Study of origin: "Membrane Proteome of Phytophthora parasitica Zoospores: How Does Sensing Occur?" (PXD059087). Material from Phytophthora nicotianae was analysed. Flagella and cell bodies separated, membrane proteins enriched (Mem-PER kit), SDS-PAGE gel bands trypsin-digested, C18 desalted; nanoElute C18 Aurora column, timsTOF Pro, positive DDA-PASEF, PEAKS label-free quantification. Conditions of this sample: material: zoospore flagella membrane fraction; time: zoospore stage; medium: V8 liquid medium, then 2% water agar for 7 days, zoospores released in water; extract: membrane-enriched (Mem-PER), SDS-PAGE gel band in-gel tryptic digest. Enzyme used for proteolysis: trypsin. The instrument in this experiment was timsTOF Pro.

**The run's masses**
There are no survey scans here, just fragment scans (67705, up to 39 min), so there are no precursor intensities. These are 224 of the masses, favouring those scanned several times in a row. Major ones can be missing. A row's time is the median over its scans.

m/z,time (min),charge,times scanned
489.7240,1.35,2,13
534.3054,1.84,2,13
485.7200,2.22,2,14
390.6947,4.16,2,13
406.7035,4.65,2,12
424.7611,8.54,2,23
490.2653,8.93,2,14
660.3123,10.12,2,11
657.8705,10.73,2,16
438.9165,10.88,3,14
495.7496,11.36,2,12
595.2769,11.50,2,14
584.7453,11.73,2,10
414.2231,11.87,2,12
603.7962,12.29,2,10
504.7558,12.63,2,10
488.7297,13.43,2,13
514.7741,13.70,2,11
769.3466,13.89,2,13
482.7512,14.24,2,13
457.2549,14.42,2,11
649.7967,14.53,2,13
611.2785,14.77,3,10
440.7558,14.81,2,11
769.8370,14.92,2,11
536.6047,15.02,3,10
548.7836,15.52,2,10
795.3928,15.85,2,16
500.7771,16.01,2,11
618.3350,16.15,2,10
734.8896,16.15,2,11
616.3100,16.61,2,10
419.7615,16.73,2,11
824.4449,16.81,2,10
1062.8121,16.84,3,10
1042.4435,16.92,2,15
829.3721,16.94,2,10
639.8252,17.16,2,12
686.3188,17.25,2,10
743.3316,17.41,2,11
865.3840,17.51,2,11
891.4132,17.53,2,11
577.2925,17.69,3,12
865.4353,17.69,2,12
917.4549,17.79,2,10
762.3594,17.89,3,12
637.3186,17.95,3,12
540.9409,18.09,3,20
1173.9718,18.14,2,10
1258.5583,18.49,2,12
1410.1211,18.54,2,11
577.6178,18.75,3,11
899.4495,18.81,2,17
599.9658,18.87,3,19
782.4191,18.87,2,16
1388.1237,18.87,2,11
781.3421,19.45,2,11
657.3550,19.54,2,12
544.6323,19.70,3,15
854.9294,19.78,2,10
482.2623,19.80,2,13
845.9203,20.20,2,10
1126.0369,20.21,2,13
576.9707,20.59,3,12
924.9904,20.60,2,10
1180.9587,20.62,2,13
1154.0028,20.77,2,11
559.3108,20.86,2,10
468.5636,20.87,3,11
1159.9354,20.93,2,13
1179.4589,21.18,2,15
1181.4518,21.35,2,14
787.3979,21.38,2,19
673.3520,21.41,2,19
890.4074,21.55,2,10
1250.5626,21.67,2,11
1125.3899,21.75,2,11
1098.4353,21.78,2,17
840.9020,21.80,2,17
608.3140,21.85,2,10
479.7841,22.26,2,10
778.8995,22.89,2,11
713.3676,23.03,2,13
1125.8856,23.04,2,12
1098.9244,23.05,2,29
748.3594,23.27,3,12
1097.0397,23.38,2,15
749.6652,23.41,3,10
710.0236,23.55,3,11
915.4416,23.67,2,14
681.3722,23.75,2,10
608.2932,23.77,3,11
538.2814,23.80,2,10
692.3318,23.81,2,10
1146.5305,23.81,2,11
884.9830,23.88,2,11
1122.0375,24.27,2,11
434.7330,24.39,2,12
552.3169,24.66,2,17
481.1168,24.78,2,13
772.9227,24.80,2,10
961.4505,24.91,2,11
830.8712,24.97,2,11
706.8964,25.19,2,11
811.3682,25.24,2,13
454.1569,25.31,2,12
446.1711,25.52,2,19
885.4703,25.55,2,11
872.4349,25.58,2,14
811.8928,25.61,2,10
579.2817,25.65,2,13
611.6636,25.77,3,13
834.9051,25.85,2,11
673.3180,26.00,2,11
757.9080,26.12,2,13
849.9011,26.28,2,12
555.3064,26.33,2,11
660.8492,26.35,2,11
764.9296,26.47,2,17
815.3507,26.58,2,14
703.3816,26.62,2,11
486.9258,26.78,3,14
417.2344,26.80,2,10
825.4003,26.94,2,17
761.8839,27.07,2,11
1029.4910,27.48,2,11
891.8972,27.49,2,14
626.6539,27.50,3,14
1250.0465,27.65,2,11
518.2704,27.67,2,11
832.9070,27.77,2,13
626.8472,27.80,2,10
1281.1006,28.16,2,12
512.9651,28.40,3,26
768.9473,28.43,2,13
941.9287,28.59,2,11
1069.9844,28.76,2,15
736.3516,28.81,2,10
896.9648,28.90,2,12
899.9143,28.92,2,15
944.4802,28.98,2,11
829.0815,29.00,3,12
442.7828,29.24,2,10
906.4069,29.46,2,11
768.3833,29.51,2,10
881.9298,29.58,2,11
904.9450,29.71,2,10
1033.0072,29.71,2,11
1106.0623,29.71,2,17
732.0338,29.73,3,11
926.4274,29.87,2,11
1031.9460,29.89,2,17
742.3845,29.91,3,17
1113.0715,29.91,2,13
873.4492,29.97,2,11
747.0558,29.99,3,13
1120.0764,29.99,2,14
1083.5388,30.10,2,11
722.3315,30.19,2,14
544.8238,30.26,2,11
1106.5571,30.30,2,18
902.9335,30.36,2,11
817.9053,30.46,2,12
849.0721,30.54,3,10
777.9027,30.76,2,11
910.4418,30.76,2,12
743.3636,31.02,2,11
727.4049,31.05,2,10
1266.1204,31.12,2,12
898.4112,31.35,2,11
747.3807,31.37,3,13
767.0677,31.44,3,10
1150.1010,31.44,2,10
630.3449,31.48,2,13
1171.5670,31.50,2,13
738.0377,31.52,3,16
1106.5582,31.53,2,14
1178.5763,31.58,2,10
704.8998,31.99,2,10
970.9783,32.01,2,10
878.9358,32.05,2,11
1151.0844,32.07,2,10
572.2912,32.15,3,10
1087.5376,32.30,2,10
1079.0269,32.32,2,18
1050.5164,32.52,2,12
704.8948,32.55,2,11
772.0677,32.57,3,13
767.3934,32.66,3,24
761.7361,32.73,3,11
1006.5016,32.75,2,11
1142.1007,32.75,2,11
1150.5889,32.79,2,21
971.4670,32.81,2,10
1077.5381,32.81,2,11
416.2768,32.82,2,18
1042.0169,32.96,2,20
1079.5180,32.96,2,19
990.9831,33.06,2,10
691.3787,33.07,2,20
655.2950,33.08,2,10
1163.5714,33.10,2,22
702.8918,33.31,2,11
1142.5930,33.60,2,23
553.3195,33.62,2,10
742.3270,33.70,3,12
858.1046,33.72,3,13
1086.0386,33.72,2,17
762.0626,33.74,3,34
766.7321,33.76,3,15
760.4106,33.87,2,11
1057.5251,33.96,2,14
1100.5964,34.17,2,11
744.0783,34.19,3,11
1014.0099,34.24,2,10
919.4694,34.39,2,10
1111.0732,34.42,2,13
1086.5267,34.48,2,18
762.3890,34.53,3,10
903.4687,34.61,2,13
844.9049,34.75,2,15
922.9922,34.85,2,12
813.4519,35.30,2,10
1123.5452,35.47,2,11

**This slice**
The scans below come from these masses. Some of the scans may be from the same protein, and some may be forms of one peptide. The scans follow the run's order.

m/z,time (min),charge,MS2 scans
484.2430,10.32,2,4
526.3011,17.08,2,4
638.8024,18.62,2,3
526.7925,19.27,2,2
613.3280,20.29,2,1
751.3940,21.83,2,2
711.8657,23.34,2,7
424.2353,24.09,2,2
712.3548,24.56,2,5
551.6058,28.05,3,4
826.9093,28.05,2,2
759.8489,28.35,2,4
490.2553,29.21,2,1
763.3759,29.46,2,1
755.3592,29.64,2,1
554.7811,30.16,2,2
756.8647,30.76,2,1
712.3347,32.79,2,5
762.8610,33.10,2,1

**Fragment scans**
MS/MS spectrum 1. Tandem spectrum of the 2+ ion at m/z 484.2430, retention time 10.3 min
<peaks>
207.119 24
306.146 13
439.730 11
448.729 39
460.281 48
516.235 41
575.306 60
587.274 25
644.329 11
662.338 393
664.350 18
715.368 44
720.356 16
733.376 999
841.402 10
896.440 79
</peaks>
Matched peaks: [(460.281, "y4"), (575.306, "y5"), (662.338, "y6"), (733.376, "y7"), (896.440, "y8"), (306.146, "b3"), (644.329, "y6-H2O"), (715.368, "y7-H2O")]
Top hit: AYASDLEAK [99%]

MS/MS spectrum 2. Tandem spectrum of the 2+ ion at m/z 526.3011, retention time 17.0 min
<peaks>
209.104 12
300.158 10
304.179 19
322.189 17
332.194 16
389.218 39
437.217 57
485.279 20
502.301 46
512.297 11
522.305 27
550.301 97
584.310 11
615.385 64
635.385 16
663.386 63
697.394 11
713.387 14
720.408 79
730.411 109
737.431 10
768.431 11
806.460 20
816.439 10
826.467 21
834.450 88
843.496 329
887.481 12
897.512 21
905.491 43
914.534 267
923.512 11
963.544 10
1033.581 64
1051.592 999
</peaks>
Matched peaks: [(332.194, "y3"), (389.218, "y4"), (502.301, "y5"), (615.385, "y6"), (730.411, "y7"), (843.496, "y8"), (914.534, "y9"), (209.104, "b2"), (322.189, "b3"), (437.217, "b4"), (550.301, "b5"), (663.386, "b6"), (720.408, "b7"), (834.450, "b8"), (905.491, "b9"), (485.279, "y5-NH3"), (713.387, "y7-NH3"), (826.467, "y8-NH3"), (897.512, "y9-NH3"), (304.179, "b3-H2O"), (816.439, "b8-H2O"), (887.481, "b9-H2O"), (522.305, "a5"), (806.460, "a8"), (1051.592, "p"), (300.158, "int ALD")]
Top hit: HALDILGNAK [99%]

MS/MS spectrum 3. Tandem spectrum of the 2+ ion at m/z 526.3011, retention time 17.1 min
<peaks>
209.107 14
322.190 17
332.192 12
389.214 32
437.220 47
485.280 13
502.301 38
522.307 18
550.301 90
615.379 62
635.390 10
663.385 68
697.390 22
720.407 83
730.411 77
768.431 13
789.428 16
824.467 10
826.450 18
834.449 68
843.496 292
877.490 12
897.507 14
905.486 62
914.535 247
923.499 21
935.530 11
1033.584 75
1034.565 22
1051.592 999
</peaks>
Same precursor as scan 2 and at about the same time. Shared peaks include scan 2's b9, y3, y4, y5, y6, y7, y8 and y9.
Matched peaks: [(332.192, "y3"), (389.214, "y4"), (502.301, "y5"), (615.379, "y6"), (730.411, "y7"), (843.496, "y8"), (914.535, "y9"), (209.107, "b2"), (322.190, "b3"), (437.220, "b4"), (550.301, "b5"), (663.385, "b6"), (720.407, "b7"), (834.449, "b8"), (905.486, "b9"), (897.507, "y9-NH3"), (522.307, "a5"), (635.390, "a6"), (877.490, "a9"), (1051.592, "p")]
Top hit: HALDILGNAK [99%]

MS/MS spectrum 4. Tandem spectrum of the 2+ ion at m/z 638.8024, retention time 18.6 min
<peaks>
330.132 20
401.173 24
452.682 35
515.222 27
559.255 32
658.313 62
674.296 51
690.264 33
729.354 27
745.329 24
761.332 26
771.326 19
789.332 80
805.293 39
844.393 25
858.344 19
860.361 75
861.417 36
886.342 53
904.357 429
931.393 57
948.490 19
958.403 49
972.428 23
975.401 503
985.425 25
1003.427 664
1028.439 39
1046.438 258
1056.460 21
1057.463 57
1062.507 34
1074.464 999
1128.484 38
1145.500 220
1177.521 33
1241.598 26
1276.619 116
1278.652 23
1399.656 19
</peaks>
Matched peaks: [(1062.507, "y10"), (1177.521, "y11"), (330.132, "b3"), (674.296, "b6"), (789.332, "b7"), (904.357, "b8"), (452.682, "b8++"), (1003.427, "b9"), (1074.464, "b10"), (1145.500, "b11"), (771.326, "b7-H2O"), (886.342, "b8-H2O"), (985.425, "b9-H2O"), (1056.460, "b10-H2O"), (1128.484, "b11-NH3"), (761.332, "a7")]
Top hit: VDDSKEDDVAAL [99%]

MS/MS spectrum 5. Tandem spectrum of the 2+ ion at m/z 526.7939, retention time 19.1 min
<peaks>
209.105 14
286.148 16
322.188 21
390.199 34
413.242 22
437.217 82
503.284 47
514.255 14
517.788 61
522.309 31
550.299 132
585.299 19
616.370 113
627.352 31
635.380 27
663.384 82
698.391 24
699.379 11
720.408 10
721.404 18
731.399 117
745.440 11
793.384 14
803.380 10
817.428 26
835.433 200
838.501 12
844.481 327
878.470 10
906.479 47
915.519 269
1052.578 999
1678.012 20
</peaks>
Against scan 2, this peptide measures about 0.99 Da heavier. Recurring here: scan 2's b2, b3, b4, b5, b6 and b7. Moved by the same mass: scan 2's b8 to 835.433, b9 to 906.479, y4 to 390.199, y5 to 503.284, y6 to 616.370.
Matched peaks: [(390.199, "y4"), (503.284, "y5"), (616.370, "y6"), (731.399, "y7"), (844.481, "y8"), (915.519, "y9"), (209.105, "b2"), (322.188, "b3"), (437.217, "b4"), (550.299, "b5"), (663.384, "b6"), (720.408, "b7"), (835.433, "b8"), (906.479, "b9"), (817.428, "b8-H2O"), (522.309, "a5"), (517.788, "p-H2O++"), (1052.578, "p"), (413.242, "int ALDI")]
Top hit: HALDILGN(deam)AK [99%]

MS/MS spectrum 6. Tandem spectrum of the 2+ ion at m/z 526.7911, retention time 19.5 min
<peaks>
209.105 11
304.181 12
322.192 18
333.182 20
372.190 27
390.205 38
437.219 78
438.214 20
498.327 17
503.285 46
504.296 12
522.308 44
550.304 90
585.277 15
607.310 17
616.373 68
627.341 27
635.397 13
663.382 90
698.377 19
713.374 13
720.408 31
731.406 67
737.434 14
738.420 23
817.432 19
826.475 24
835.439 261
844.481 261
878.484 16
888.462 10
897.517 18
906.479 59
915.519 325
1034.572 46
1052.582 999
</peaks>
Same precursor as scan 5 and at about the same time. Recurring here: that scan's b8, b9, y4, y5, y6, y7, y8 and y9.
Matched peaks: [(333.182, "y3"), (390.205, "y4"), (503.285, "y5"), (616.373, "y6"), (731.406, "y7"), (844.481, "y8"), (915.519, "y9"), (209.105, "b2"), (322.192, "b3"), (437.219, "b4"), (550.304, "b5"), (663.382, "b6"), (720.408, "b7"), (835.439, "b8"), (906.479, "b9"), (372.190, "y4-H2O"), (713.374, "y7-H2O"), (826.475, "y8-H2O"), (897.517, "y9-H2O"), (304.181, "b3-H2O"), (817.432, "b8-H2O"), (888.462, "b9-H2O"), (522.308, "a5"), (635.397, "a6"), (878.484, "a9"), (1052.582, "p")]
Top hit: HALDILGN(deam)AK [99%]

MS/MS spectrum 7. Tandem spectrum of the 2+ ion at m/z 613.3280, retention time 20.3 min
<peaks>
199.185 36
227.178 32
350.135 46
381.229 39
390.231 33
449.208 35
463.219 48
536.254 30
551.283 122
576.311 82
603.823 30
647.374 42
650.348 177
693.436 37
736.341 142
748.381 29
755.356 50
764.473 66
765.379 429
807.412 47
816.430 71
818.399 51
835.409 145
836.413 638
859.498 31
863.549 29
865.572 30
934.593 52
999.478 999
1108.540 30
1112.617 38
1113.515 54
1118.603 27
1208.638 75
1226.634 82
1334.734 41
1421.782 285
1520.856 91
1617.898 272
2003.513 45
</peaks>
Matched peaks: [(551.283, "y5"), (650.348, "y6"), (765.379, "y7"), (836.413, "y8"), (999.478, "y9"), (227.178, "b2"), (576.311, "b5"), (818.399, "y8-H2O"), (199.185, "a2"), (350.135, "int YAD"), (449.208, "int YADV"), (463.219, "int LYAD")]
Top hit: LLYADVSTSTR [99%]

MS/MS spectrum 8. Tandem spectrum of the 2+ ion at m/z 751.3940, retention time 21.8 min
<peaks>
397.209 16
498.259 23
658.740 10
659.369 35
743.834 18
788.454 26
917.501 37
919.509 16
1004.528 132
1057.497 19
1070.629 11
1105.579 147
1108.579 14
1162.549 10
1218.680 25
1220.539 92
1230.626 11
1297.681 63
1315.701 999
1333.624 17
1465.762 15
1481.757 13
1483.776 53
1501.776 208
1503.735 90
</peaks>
Matched peaks: [(788.454, "y7"), (917.501, "y8"), (1004.528, "y9"), (1105.579, "y10"), (1218.680, "y11"), (1315.701, "y12"), (397.209, "b4"), (498.259, "b5"), (1057.497, "b10"), (1297.681, "y12-H2O"), (1501.776, "p")]
Top hit: GEPLTSEETLQVAK [99%]

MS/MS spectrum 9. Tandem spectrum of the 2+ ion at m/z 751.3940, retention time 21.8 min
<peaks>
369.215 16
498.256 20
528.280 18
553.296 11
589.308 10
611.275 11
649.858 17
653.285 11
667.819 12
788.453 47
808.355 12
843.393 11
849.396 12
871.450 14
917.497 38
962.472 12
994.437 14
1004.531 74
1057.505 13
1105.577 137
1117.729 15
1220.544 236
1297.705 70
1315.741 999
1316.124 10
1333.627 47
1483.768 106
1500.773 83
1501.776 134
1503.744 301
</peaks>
Same precursor as scan 8 and at about the same time. The peaks in common include scan 8's b5, b10, y7, y8, y9 and y10.
Matched peaks: [(788.453, "y7"), (917.497, "y8"), (1004.531, "y9"), (1105.577, "y10"), (553.296, "y10++"), (498.256, "b5"), (1057.505, "b10"), (1297.705, "y12-H2O"), (1501.776, "p")]
Top hit: GEPLTSEETLQVAK [90%]

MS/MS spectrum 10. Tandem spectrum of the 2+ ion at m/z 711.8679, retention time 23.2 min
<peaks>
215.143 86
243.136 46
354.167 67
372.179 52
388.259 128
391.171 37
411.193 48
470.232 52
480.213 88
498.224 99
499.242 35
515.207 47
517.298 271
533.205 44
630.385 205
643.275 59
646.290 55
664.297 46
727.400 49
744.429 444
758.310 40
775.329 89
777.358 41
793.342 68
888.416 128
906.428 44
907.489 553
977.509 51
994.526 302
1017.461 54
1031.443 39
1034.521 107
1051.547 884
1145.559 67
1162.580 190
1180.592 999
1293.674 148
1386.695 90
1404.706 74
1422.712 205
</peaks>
Matched peaks: [(388.259, "y3"), (517.298, "y4"), (630.385, "y5"), (744.429, "y6"), (907.489, "y7"), (994.526, "y8"), (1051.547, "y9"), (1180.592, "y10"), (1293.674, "y11"), (243.136, "b2"), (372.179, "b3"), (793.342, "b7"), (906.428, "b8"), (727.400, "y6-NH3"), (977.509, "y8-NH3"), (1034.521, "y9-NH3"), (1162.580, "y10-H2O"), (354.167, "b3-H2O"), (411.193, "b4-H2O"), (498.224, "b5-H2O"), (775.329, "b7-H2O"), (888.416, "b8-H2O"), (1017.461, "b9-H2O"), (215.143, "a2"), (1422.712, "p")]
Top hit: EIEGSYNLELQK [99%]

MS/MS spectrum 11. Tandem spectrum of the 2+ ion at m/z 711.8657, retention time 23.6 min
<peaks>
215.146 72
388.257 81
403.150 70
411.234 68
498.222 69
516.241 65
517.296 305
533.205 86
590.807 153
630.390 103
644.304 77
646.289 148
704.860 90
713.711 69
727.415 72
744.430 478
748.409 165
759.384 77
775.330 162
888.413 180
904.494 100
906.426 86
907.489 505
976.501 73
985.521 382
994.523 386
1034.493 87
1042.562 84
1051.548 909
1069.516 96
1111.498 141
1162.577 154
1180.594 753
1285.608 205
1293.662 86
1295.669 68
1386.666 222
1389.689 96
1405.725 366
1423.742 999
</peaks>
The same precursor as scan 10 and at about the same time. Recurring here: scan 10's y4, y5, y6, y7, y8, y9, y10 and y11.
Matched peaks: [(388.257, "y3"), (517.296, "y4"), (630.390, "y5"), (744.430, "y6"), (907.489, "y7"), (994.523, "y8"), (1051.548, "y9"), (1180.594, "y10"), (590.807, "y10++"), (1293.662, "y11"), (516.241, "b5"), (906.426, "b8"), (727.415, "y6-NH3"), (976.501, "y8-H2O"), (1162.577, "y10-H2O"), (498.222, "b5-H2O"), (775.330, "b7-H2O"), (888.413, "b8-H2O")]
Top hit: EIEGSYNLELQK [99%]

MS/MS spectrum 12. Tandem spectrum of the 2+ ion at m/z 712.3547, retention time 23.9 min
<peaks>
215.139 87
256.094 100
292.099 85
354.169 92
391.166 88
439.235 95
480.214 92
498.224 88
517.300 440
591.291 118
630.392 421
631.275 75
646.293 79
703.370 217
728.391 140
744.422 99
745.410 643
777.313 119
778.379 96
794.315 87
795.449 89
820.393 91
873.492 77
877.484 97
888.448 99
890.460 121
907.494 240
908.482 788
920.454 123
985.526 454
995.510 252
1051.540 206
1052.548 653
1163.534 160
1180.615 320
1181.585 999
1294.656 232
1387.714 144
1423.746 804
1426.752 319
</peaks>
Against scan 10, the neutral mass is about 0.97 Da heavier. Recurring here: that scan's y4 and y5. Shifted by that mass: that scan's b7 to 794.315, y6 to 745.410, y7 to 908.482, y8 to 995.510, y10 to 1181.585.
Matched peaks: [(517.300, "y4"), (630.392, "y5"), (745.410, "y6"), (908.482, "y7"), (995.510, "y8"), (1052.548, "y9"), (1181.585, "y10"), (591.291, "y10++"), (1294.656, "y11"), (794.315, "b7"), (728.391, "y6-NH3"), (890.460, "y7-H2O"), (354.169, "b3-H2O"), (498.224, "b5-H2O"), (777.313, "b7-NH3"), (215.139, "a2")]
Top hit: EIEGSYN(deam)LELQK [99%]

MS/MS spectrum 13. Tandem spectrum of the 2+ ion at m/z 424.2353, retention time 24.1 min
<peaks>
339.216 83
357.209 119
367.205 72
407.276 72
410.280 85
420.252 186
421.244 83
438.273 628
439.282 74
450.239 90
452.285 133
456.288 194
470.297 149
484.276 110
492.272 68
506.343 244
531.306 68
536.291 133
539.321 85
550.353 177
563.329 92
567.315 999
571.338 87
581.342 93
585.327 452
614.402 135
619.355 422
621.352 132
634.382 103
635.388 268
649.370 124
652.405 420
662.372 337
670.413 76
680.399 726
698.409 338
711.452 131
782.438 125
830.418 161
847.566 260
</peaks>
Matched peaks: [(619.355, "y5"), (357.209, "b3"), (456.288, "b4"), (585.327, "b5"), (698.409, "b6"), (438.273, "b4-H2O"), (567.315, "b5-H2O"), (680.399, "b6-H2O"), (670.413, "a6"), (470.297, "int KVEL")]
Top hit: EVKVELM [99%]

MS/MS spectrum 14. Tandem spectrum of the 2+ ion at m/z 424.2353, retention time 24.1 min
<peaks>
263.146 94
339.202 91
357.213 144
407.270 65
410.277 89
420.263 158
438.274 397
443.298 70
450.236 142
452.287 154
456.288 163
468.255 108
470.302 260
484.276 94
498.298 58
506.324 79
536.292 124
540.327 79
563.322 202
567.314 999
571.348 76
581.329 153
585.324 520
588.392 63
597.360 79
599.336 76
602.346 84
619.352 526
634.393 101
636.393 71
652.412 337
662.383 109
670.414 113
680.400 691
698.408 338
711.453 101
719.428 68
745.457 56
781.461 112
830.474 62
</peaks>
The same precursor as scan 13 and at about the same time. Shared peaks include that scan's b3, b4, b5, b6 and y5.
Matched peaks: [(263.146, "y2"), (619.352, "y5"), (357.213, "b3"), (456.288, "b4"), (585.324, "b5"), (698.408, "b6"), (339.202, "b3-H2O"), (438.274, "b4-H2O"), (567.314, "b5-H2O"), (680.400, "b6-H2O"), (670.414, "a6"), (470.302, "int KVEL")]
Top hit: EVKVELM [99%]

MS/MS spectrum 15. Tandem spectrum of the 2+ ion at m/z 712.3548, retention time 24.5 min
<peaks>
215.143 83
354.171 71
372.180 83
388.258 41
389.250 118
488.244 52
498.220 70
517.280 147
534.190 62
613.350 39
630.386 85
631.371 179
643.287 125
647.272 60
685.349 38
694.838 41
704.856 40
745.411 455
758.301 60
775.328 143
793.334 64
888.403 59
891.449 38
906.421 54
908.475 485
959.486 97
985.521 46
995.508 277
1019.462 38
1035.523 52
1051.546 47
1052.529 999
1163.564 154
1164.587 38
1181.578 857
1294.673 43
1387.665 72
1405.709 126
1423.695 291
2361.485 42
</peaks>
Same precursor as scan 12. A modification may sit on another residue here, which would move the fragments between the two sites. Shared peaks include scan 12's y6, y7, y8, y9, y10 and y11.
Matched peaks: [(631.371, "y5"), (745.411, "y6"), (908.475, "y7"), (995.508, "y8"), (1052.529, "y9"), (1181.578, "y10"), (1294.673, "y11"), (372.180, "b3"), (793.334, "b7"), (906.421, "b8"), (613.350, "y5-H2O"), (891.449, "y7-NH3"), (1163.564, "y10-H2O"), (354.171, "b3-H2O"), (498.220, "b5-H2O"), (775.328, "b7-H2O"), (888.403, "b8-H2O"), (215.143, "a2"), (1423.695, "p")]
Top hit: EIEGSYNLELQ(deam)K [90%]

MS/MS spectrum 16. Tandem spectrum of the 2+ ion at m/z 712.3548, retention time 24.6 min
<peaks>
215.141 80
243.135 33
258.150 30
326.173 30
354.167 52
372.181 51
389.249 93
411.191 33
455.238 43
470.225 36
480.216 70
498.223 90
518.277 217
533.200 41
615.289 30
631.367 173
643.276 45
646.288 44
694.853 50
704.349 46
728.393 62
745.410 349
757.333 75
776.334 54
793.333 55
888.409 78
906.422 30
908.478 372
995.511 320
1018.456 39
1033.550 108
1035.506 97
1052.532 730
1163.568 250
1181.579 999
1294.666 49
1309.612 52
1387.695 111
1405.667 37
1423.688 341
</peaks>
Same precursor as scan 15 and at about the same time. Recurring here: scan 15's b8, y5, y6, y7, y8, y9, y10 and y11.
Matched peaks: [(389.249, "y3"), (518.277, "y4"), (631.367, "y5"), (745.410, "y6"), (908.478, "y7"), (995.511, "y8"), (1052.532, "y9"), (1181.579, "y10"), (1294.666, "y11"), (243.135, "b2"), (372.181, "b3"), (793.333, "b7"), (906.422, "b8"), (728.393, "y6-NH3"), (1035.506, "y9-NH3"), (1163.568, "y10-H2O"), (354.167, "b3-H2O"), (411.191, "b4-H2O"), (498.223, "b5-H2O"), (888.409, "b8-H2O"), (1018.456, "b9-NH3"), (215.141, "a2")]
Top hit: EIEGSYNLELQ(deam)K [95%]

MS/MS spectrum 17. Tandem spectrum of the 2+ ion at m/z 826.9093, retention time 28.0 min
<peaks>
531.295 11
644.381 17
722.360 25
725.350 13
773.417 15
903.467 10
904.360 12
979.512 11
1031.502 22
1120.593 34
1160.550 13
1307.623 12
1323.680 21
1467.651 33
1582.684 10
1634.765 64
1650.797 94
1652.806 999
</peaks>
Matched peaks: [(979.512, "y9"), (1323.680, "y12"), (904.360, "b8"), (1652.806, "p")]
Top hit: VDDSKEDDVAALFTK [60%] or other [40%]

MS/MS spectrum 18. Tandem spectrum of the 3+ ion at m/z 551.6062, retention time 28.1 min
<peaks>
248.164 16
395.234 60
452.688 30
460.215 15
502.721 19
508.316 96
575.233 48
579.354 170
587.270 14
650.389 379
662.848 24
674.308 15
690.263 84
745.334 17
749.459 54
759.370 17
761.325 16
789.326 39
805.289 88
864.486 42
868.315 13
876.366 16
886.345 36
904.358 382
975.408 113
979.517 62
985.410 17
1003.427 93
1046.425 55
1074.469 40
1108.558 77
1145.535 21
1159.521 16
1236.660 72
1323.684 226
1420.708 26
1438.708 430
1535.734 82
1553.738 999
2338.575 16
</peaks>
Against scan 4, the neutral mass is about 376.21 Da heavier. Recurring here: that scan's b6, b7, b8, b8++, b9 and b10. Shifted by that mass: scan 4's y10 to 1438.708 (y13 here), y11 to 1553.738 (y14 here).
Matched peaks: [(248.164, "y2"), (395.234, "y3"), (508.316, "y4"), (579.354, "y5"), (650.389, "y6"), (749.459, "y7"), (864.486, "y8"), (979.517, "y9"), (1108.558, "y10"), (1236.660, "y11"), (1323.684, "y12"), (1438.708, "y13"), (1553.738, "y14"), (674.308, "b6"), (789.326, "b7"), (904.358, "b8"), (452.688, "b8++"), (1003.427, "b9"), (1074.469, "b10"), (1420.708, "y13-H2O"), (1535.734, "y14-H2O"), (886.345, "b8-H2O"), (985.410, "b9-H2O"), (745.334, "b14-NH3++"), (876.366, "a8")]
Top hit: VDDSKEDDVAALFTK [99%]

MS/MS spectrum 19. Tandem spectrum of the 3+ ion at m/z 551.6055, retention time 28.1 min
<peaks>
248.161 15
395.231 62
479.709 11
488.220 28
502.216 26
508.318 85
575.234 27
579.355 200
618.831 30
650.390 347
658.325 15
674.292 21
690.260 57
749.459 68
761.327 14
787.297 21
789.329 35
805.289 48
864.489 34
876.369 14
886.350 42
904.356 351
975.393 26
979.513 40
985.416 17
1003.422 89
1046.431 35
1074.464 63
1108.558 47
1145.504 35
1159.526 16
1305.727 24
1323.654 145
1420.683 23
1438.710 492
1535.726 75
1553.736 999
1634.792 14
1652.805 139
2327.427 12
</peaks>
Same precursor as scan 18 and at about the same time. The peaks in common include that scan's y5, y6, y7, y8, y9, y10, y13 and y14.
Matched peaks: [(248.161, "y2"), (395.231, "y3"), (508.318, "y4"), (579.355, "y5"), (650.390, "y6"), (749.459, "y7"), (864.489, "y8"), (979.513, "y9"), (1108.558, "y10"), (618.831, "y11++"), (1438.710, "y13"), (1553.736, "y14"), (789.329, "b7"), (904.356, "b8"), (1003.422, "b9"), (502.216, "b9++"), (1074.464, "b10"), (1145.504, "b11"), (1535.726, "y14-H2O"), (886.350, "b8-H2O"), (985.416, "b9-H2O"), (1652.805, "p")]
Top hit: VDDSKEDDVAALFTK [99%]

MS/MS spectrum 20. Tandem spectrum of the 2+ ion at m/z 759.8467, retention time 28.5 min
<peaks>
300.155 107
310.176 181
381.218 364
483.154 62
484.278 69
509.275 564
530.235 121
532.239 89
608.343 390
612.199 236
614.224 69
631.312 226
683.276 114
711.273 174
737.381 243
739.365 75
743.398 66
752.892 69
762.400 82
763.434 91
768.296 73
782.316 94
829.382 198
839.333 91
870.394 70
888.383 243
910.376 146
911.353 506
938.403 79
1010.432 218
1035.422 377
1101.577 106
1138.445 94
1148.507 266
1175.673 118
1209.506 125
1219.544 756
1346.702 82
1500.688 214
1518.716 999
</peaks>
Matched peaks: [(310.176, "y2"), (381.218, "y3"), (509.275, "y4"), (608.343, "y5"), (737.381, "y6"), (888.383, "y7"), (1035.422, "y8"), (1148.507, "y9"), (1219.544, "y10"), (300.155, "b3"), (484.278, "b5"), (631.312, "b6"), (782.316, "b7"), (911.353, "b8"), (1010.432, "b9"), (1209.506, "b11")]
Top hit: EAVALM(ox)C(triox)EVQAYK [90%]

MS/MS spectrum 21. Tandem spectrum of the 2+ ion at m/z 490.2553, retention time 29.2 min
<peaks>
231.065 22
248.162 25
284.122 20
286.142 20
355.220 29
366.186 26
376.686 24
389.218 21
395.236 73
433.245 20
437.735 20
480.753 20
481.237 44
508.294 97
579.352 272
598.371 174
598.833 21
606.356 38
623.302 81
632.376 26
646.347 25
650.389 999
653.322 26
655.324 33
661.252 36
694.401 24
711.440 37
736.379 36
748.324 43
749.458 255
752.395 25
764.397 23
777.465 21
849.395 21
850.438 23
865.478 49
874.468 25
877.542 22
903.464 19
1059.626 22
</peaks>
Relative to scan 19, this peptide measures about 673.30 Da lighter. The peaks in common include that scan's y2, y3, y5, y6 and y7. Moved by the same mass: scan 19's b8 to 231.065 (b2 here).
Matched peaks: [(248.162, "y2"), (395.236, "y3"), (579.352, "y5"), (650.389, "y6"), (749.458, "y7"), (231.065, "b2"), (632.376, "y6-H2O"), (286.142, "int DVA"), (433.245, "int ALFT")]
Top hit: DDVAALFTK [90%]

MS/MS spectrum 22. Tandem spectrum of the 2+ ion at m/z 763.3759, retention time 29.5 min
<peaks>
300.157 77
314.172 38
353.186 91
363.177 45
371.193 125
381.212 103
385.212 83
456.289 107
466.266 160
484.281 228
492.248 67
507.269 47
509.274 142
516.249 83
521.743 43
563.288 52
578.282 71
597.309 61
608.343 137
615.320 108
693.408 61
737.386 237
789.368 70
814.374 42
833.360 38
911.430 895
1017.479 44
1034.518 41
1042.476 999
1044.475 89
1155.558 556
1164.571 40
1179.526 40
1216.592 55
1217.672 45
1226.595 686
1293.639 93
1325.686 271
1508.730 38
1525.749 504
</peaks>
Against scan 20, the neutral mass is about 7.06 Da heavier. Recurring here: scan 20's b3, b5, y3, y4, y5 and y6. Shifted by that mass: that scan's b7 to 789.368, b9 to 1017.479, y8 to 1042.476, y9 to 1155.558, y10 to 1226.595.
Matched peaks: [(381.212, "y3"), (509.274, "y4"), (608.343, "y5"), (737.386, "y6"), (911.430, "y7"), (1042.476, "y8"), (521.743, "y8++"), (1155.558, "y9"), (578.282, "y9++"), (1226.595, "y10"), (300.157, "b3"), (371.193, "b4"), (484.281, "b5"), (615.320, "b6"), (789.368, "b7"), (1017.479, "b9"), (492.248, "y4-NH3"), (353.186, "b4-H2O"), (466.266, "b5-H2O"), (597.309, "b6-H2O"), (1525.749, "p")]
Top hit: EAVALMC(pam)EVQAYK [90%]

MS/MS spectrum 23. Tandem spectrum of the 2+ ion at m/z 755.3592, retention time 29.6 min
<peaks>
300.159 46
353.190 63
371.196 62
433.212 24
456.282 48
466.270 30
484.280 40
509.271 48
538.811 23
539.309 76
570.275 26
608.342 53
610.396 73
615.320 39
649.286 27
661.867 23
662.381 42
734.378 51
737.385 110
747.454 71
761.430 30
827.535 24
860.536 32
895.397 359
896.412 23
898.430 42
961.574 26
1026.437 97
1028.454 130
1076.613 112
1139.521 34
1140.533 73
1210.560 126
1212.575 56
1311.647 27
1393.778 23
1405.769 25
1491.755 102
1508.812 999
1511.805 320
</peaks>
Matched peaks: [(509.271, "y4"), (608.342, "y5"), (1026.437, "y8"), (1139.521, "y9"), (570.275, "y9++"), (1210.560, "y10"), (300.159, "b3"), (371.196, "b4"), (484.280, "b5"), (466.270, "b5-H2O"), (456.282, "a5")]
Top hit: EAVALM(ox)C(cam)E(-h2o)VQAYK [40%] or other [60%]

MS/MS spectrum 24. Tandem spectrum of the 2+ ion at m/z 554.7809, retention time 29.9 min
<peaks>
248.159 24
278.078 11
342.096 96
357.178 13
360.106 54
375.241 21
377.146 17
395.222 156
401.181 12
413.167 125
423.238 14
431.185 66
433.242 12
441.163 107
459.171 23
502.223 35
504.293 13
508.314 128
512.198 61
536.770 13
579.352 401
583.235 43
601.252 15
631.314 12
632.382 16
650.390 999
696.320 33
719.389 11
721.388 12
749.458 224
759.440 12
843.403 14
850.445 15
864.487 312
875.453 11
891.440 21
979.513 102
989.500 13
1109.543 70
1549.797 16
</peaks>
Compared with scan 21, the neutral mass is about 129.05 Da heavier. The peaks in common include that scan's y2, y5, y6 and y7.
Matched peaks: [(248.159, "y2"), (508.314, "y4"), (579.352, "y5"), (650.390, "y6"), (749.458, "y7"), (864.487, "y8"), (979.513, "y9"), (360.106, "b3"), (459.171, "b4"), (601.252, "b6"), (632.382, "y6-H2O"), (342.096, "b3-H2O"), (441.163, "b4-H2O"), (512.198, "b5-H2O"), (583.235, "b6-H2O"), (696.320, "b7-H2O"), (357.178, "int DVAA")]
Top hit: EDDVAALFTK [99%]

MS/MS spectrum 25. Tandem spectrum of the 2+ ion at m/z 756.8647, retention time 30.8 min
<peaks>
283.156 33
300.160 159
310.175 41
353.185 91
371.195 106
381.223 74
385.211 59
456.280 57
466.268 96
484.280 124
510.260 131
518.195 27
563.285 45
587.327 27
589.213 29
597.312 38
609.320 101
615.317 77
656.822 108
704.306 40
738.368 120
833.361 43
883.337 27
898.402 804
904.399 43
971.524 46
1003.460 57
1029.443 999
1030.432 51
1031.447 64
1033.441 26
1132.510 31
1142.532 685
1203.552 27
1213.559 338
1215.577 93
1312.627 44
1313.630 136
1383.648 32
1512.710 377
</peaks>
Against scan 22, the neutral mass is about 13.02 Da lighter. Recurring here: scan 22's b3, b4, b5 and b6. Shifted by that mass: scan 22's y7 to 898.402, y8 to 1029.443, y9 to 1142.532, y10 to 1213.559.
Matched peaks: [(310.175, "y2"), (510.260, "y4"), (609.320, "y5"), (738.368, "y6"), (898.402, "y7"), (1029.443, "y8"), (1142.532, "y9"), (1213.559, "y10"), (1312.627, "y11"), (656.822, "y11++"), (1383.648, "y12"), (300.160, "b3"), (371.195, "b4"), (484.280, "b5"), (615.317, "b6"), (904.399, "b8"), (1003.460, "b9"), (1132.510, "b10"), (1203.552, "b11"), (353.185, "b4-H2O"), (466.268, "b5-H2O"), (597.312, "b6-H2O"), (587.327, "a6"), (1512.710, "p"), (518.195, "int C(cam)EVQ(deam)")]
Top hit: EAVALMC(cam)EVQ(deam)AYK [99%]

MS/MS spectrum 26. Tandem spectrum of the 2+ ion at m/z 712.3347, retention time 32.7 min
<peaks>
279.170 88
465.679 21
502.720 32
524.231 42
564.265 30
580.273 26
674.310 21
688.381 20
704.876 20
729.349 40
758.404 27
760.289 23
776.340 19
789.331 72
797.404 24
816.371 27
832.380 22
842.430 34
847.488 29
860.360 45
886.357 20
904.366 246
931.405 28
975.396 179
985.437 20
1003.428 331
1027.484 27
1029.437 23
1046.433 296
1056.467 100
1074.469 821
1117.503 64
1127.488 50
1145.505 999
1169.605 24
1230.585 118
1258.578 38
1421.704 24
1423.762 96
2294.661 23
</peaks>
Against scan 4, the neutral mass is about 147.06 Da heavier. Shared peaks include that scan's b6, b7, b8, b9, b10 and b11.
Matched peaks: [(279.170, "y2"), (674.310, "b6"), (789.331, "b7"), (904.366, "b8"), (1003.428, "b9"), (1074.469, "b10"), (1145.505, "b11"), (1258.578, "b12"), (886.357, "b8-H2O"), (985.437, "b9-H2O"), (1056.467, "b10-H2O"), (1127.488, "b11-H2O"), (1117.503, "a11")]
Top hit: VDDSKEDDVAALF [99%]

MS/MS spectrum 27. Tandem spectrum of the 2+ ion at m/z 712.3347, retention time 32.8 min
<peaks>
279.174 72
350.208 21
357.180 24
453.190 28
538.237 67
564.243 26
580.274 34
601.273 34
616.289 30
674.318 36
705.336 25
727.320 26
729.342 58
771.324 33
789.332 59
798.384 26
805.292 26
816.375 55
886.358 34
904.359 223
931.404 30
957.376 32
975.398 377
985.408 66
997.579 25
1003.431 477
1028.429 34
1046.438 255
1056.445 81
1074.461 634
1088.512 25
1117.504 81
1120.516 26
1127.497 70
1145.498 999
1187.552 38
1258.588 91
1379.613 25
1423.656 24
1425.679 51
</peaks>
The same precursor as scan 26 and at about the same time. The peaks in common include scan 26's b7, b8, b9, b10, b11, b12 and y2.
Matched peaks: [(279.174, "y2"), (350.208, "y3"), (789.332, "b7"), (904.359, "b8"), (1003.431, "b9"), (1074.461, "b10"), (1145.498, "b11"), (1258.588, "b12"), (771.324, "b7-H2O"), (886.358, "b8-H2O"), (985.408, "b9-H2O"), (1056.445, "b10-H2O"), (1127.497, "b11-H2O"), (564.243, "b11-H2O++"), (1117.504, "a11"), (357.180, "int DVAA")]
Top hit: VDDSKEDDVAALF [99%]

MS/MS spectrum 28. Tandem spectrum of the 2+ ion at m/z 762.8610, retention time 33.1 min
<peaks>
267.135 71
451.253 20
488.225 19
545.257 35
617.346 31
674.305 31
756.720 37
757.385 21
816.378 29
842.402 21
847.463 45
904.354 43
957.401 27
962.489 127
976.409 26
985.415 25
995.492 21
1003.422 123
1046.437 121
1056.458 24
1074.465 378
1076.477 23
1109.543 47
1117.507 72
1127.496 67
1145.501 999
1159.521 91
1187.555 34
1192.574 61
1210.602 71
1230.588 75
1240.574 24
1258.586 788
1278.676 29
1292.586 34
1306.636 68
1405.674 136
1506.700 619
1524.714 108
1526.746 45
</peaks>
Against scan 26, this peptide measures about 101.05 Da heavier. The peaks in common include scan 26's b6, b8, b9, b10, b11 and b12.
Matched peaks: [(267.135, "y2"), (451.253, "y4"), (545.257, "b5"), (674.305, "b6"), (904.354, "b8"), (1003.422, "b9"), (1074.465, "b10"), (1145.501, "b11"), (1258.586, "b12"), (1405.674, "b13"), (1292.586, "y12-H2O"), (985.415, "b9-H2O"), (1056.458, "b10-H2O"), (1127.496, "b11-H2O"), (1240.574, "b12-H2O"), (1117.507, "a11"), (1230.588, "a12"), (1524.714, "p")]
Top hit: VDDSKEDDVAALFT [99%]

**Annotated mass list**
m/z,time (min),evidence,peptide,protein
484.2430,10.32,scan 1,AYASDLEAK,ATP synthase subunit b (W2JYB7)
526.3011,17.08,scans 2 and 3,HALDILGNAK,ATP synthase subunit b (W2JYB7)
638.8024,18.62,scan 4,VDDSKEDDVAAL,ATP synthase subunit b (W2JYB7)
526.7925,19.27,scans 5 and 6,HALDILGN(deam)AK,ATP synthase subunit b (W2JYB7)
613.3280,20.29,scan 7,LLYADVSTSTR,Mitochondrial proton/calcium exchanger protein (W2I1V8)
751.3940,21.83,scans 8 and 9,GEPLTSEETLQVAK,Mitochondrial proton/calcium exchanger protein (W2I1V8)
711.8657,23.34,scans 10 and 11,EIEGSYNLELQK,ATP synthase subunit b (W2JYB7)
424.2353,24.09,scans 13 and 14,EVKVELM,ATP synthase subunit b (W2JYB7)
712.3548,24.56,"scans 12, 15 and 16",EIEGSYN(deam)LELQK,ATP synthase subunit b (W2JYB7)
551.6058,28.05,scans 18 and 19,VDDSKEDDVAALFTK,ATP synthase subunit b (W2JYB7)
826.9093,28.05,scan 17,VDDSKEDDVAALFTK (uncertain),"ATP synthase subunit b (W2JYB7), if the peptide is right"
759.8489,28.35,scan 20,EAVALM(ox)C(triox)EVQAYK,ATP synthase subunit b (W2JYB7)
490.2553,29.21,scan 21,DDVAALFTK,ATP synthase subunit b (W2JYB7)
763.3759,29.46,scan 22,EAVALMC(pam)EVQAYK,ATP synthase subunit b (W2JYB7)
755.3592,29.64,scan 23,EAVALM(ox)C(cam)E(-h2o)VQAYK (only a guess),"ATP synthase subunit b (W2JYB7), if the peptide is right"
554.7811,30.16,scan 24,EDDVAALFTK,ATP synthase subunit b (W2JYB7)
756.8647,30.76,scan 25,EAVALMC(cam)EVQ(deam)AYK,ATP synthase subunit b (W2JYB7)
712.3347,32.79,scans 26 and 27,VDDSKEDDVAALF,ATP synthase subunit b (W2JYB7)
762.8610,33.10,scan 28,VDDSKEDDVAALFT,ATP synthase subunit b (W2JYB7)

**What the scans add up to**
- Scans 1, 2, 3, 4, 5, 6, 10, 11, 12, 13, 14, 15, 16, 18, 19, 20, 21, 22, 24, 25, 26, 27 and 28: 11 peptides of ATP synthase subunit b (L914_21235, W2JYB7). These scans cover residues 159-171, 189-200, 228-252, 256-264 and 302-308 of its 308 residues. Scans 17 and 23 may belong here too.
- Scans 7, 8 and 9: 2 peptides of Mitochondrial proton/calcium exchanger protein (L916_18471, W2I1V8). These scans cover residues 200-210 and 332-345 of its 795 residues.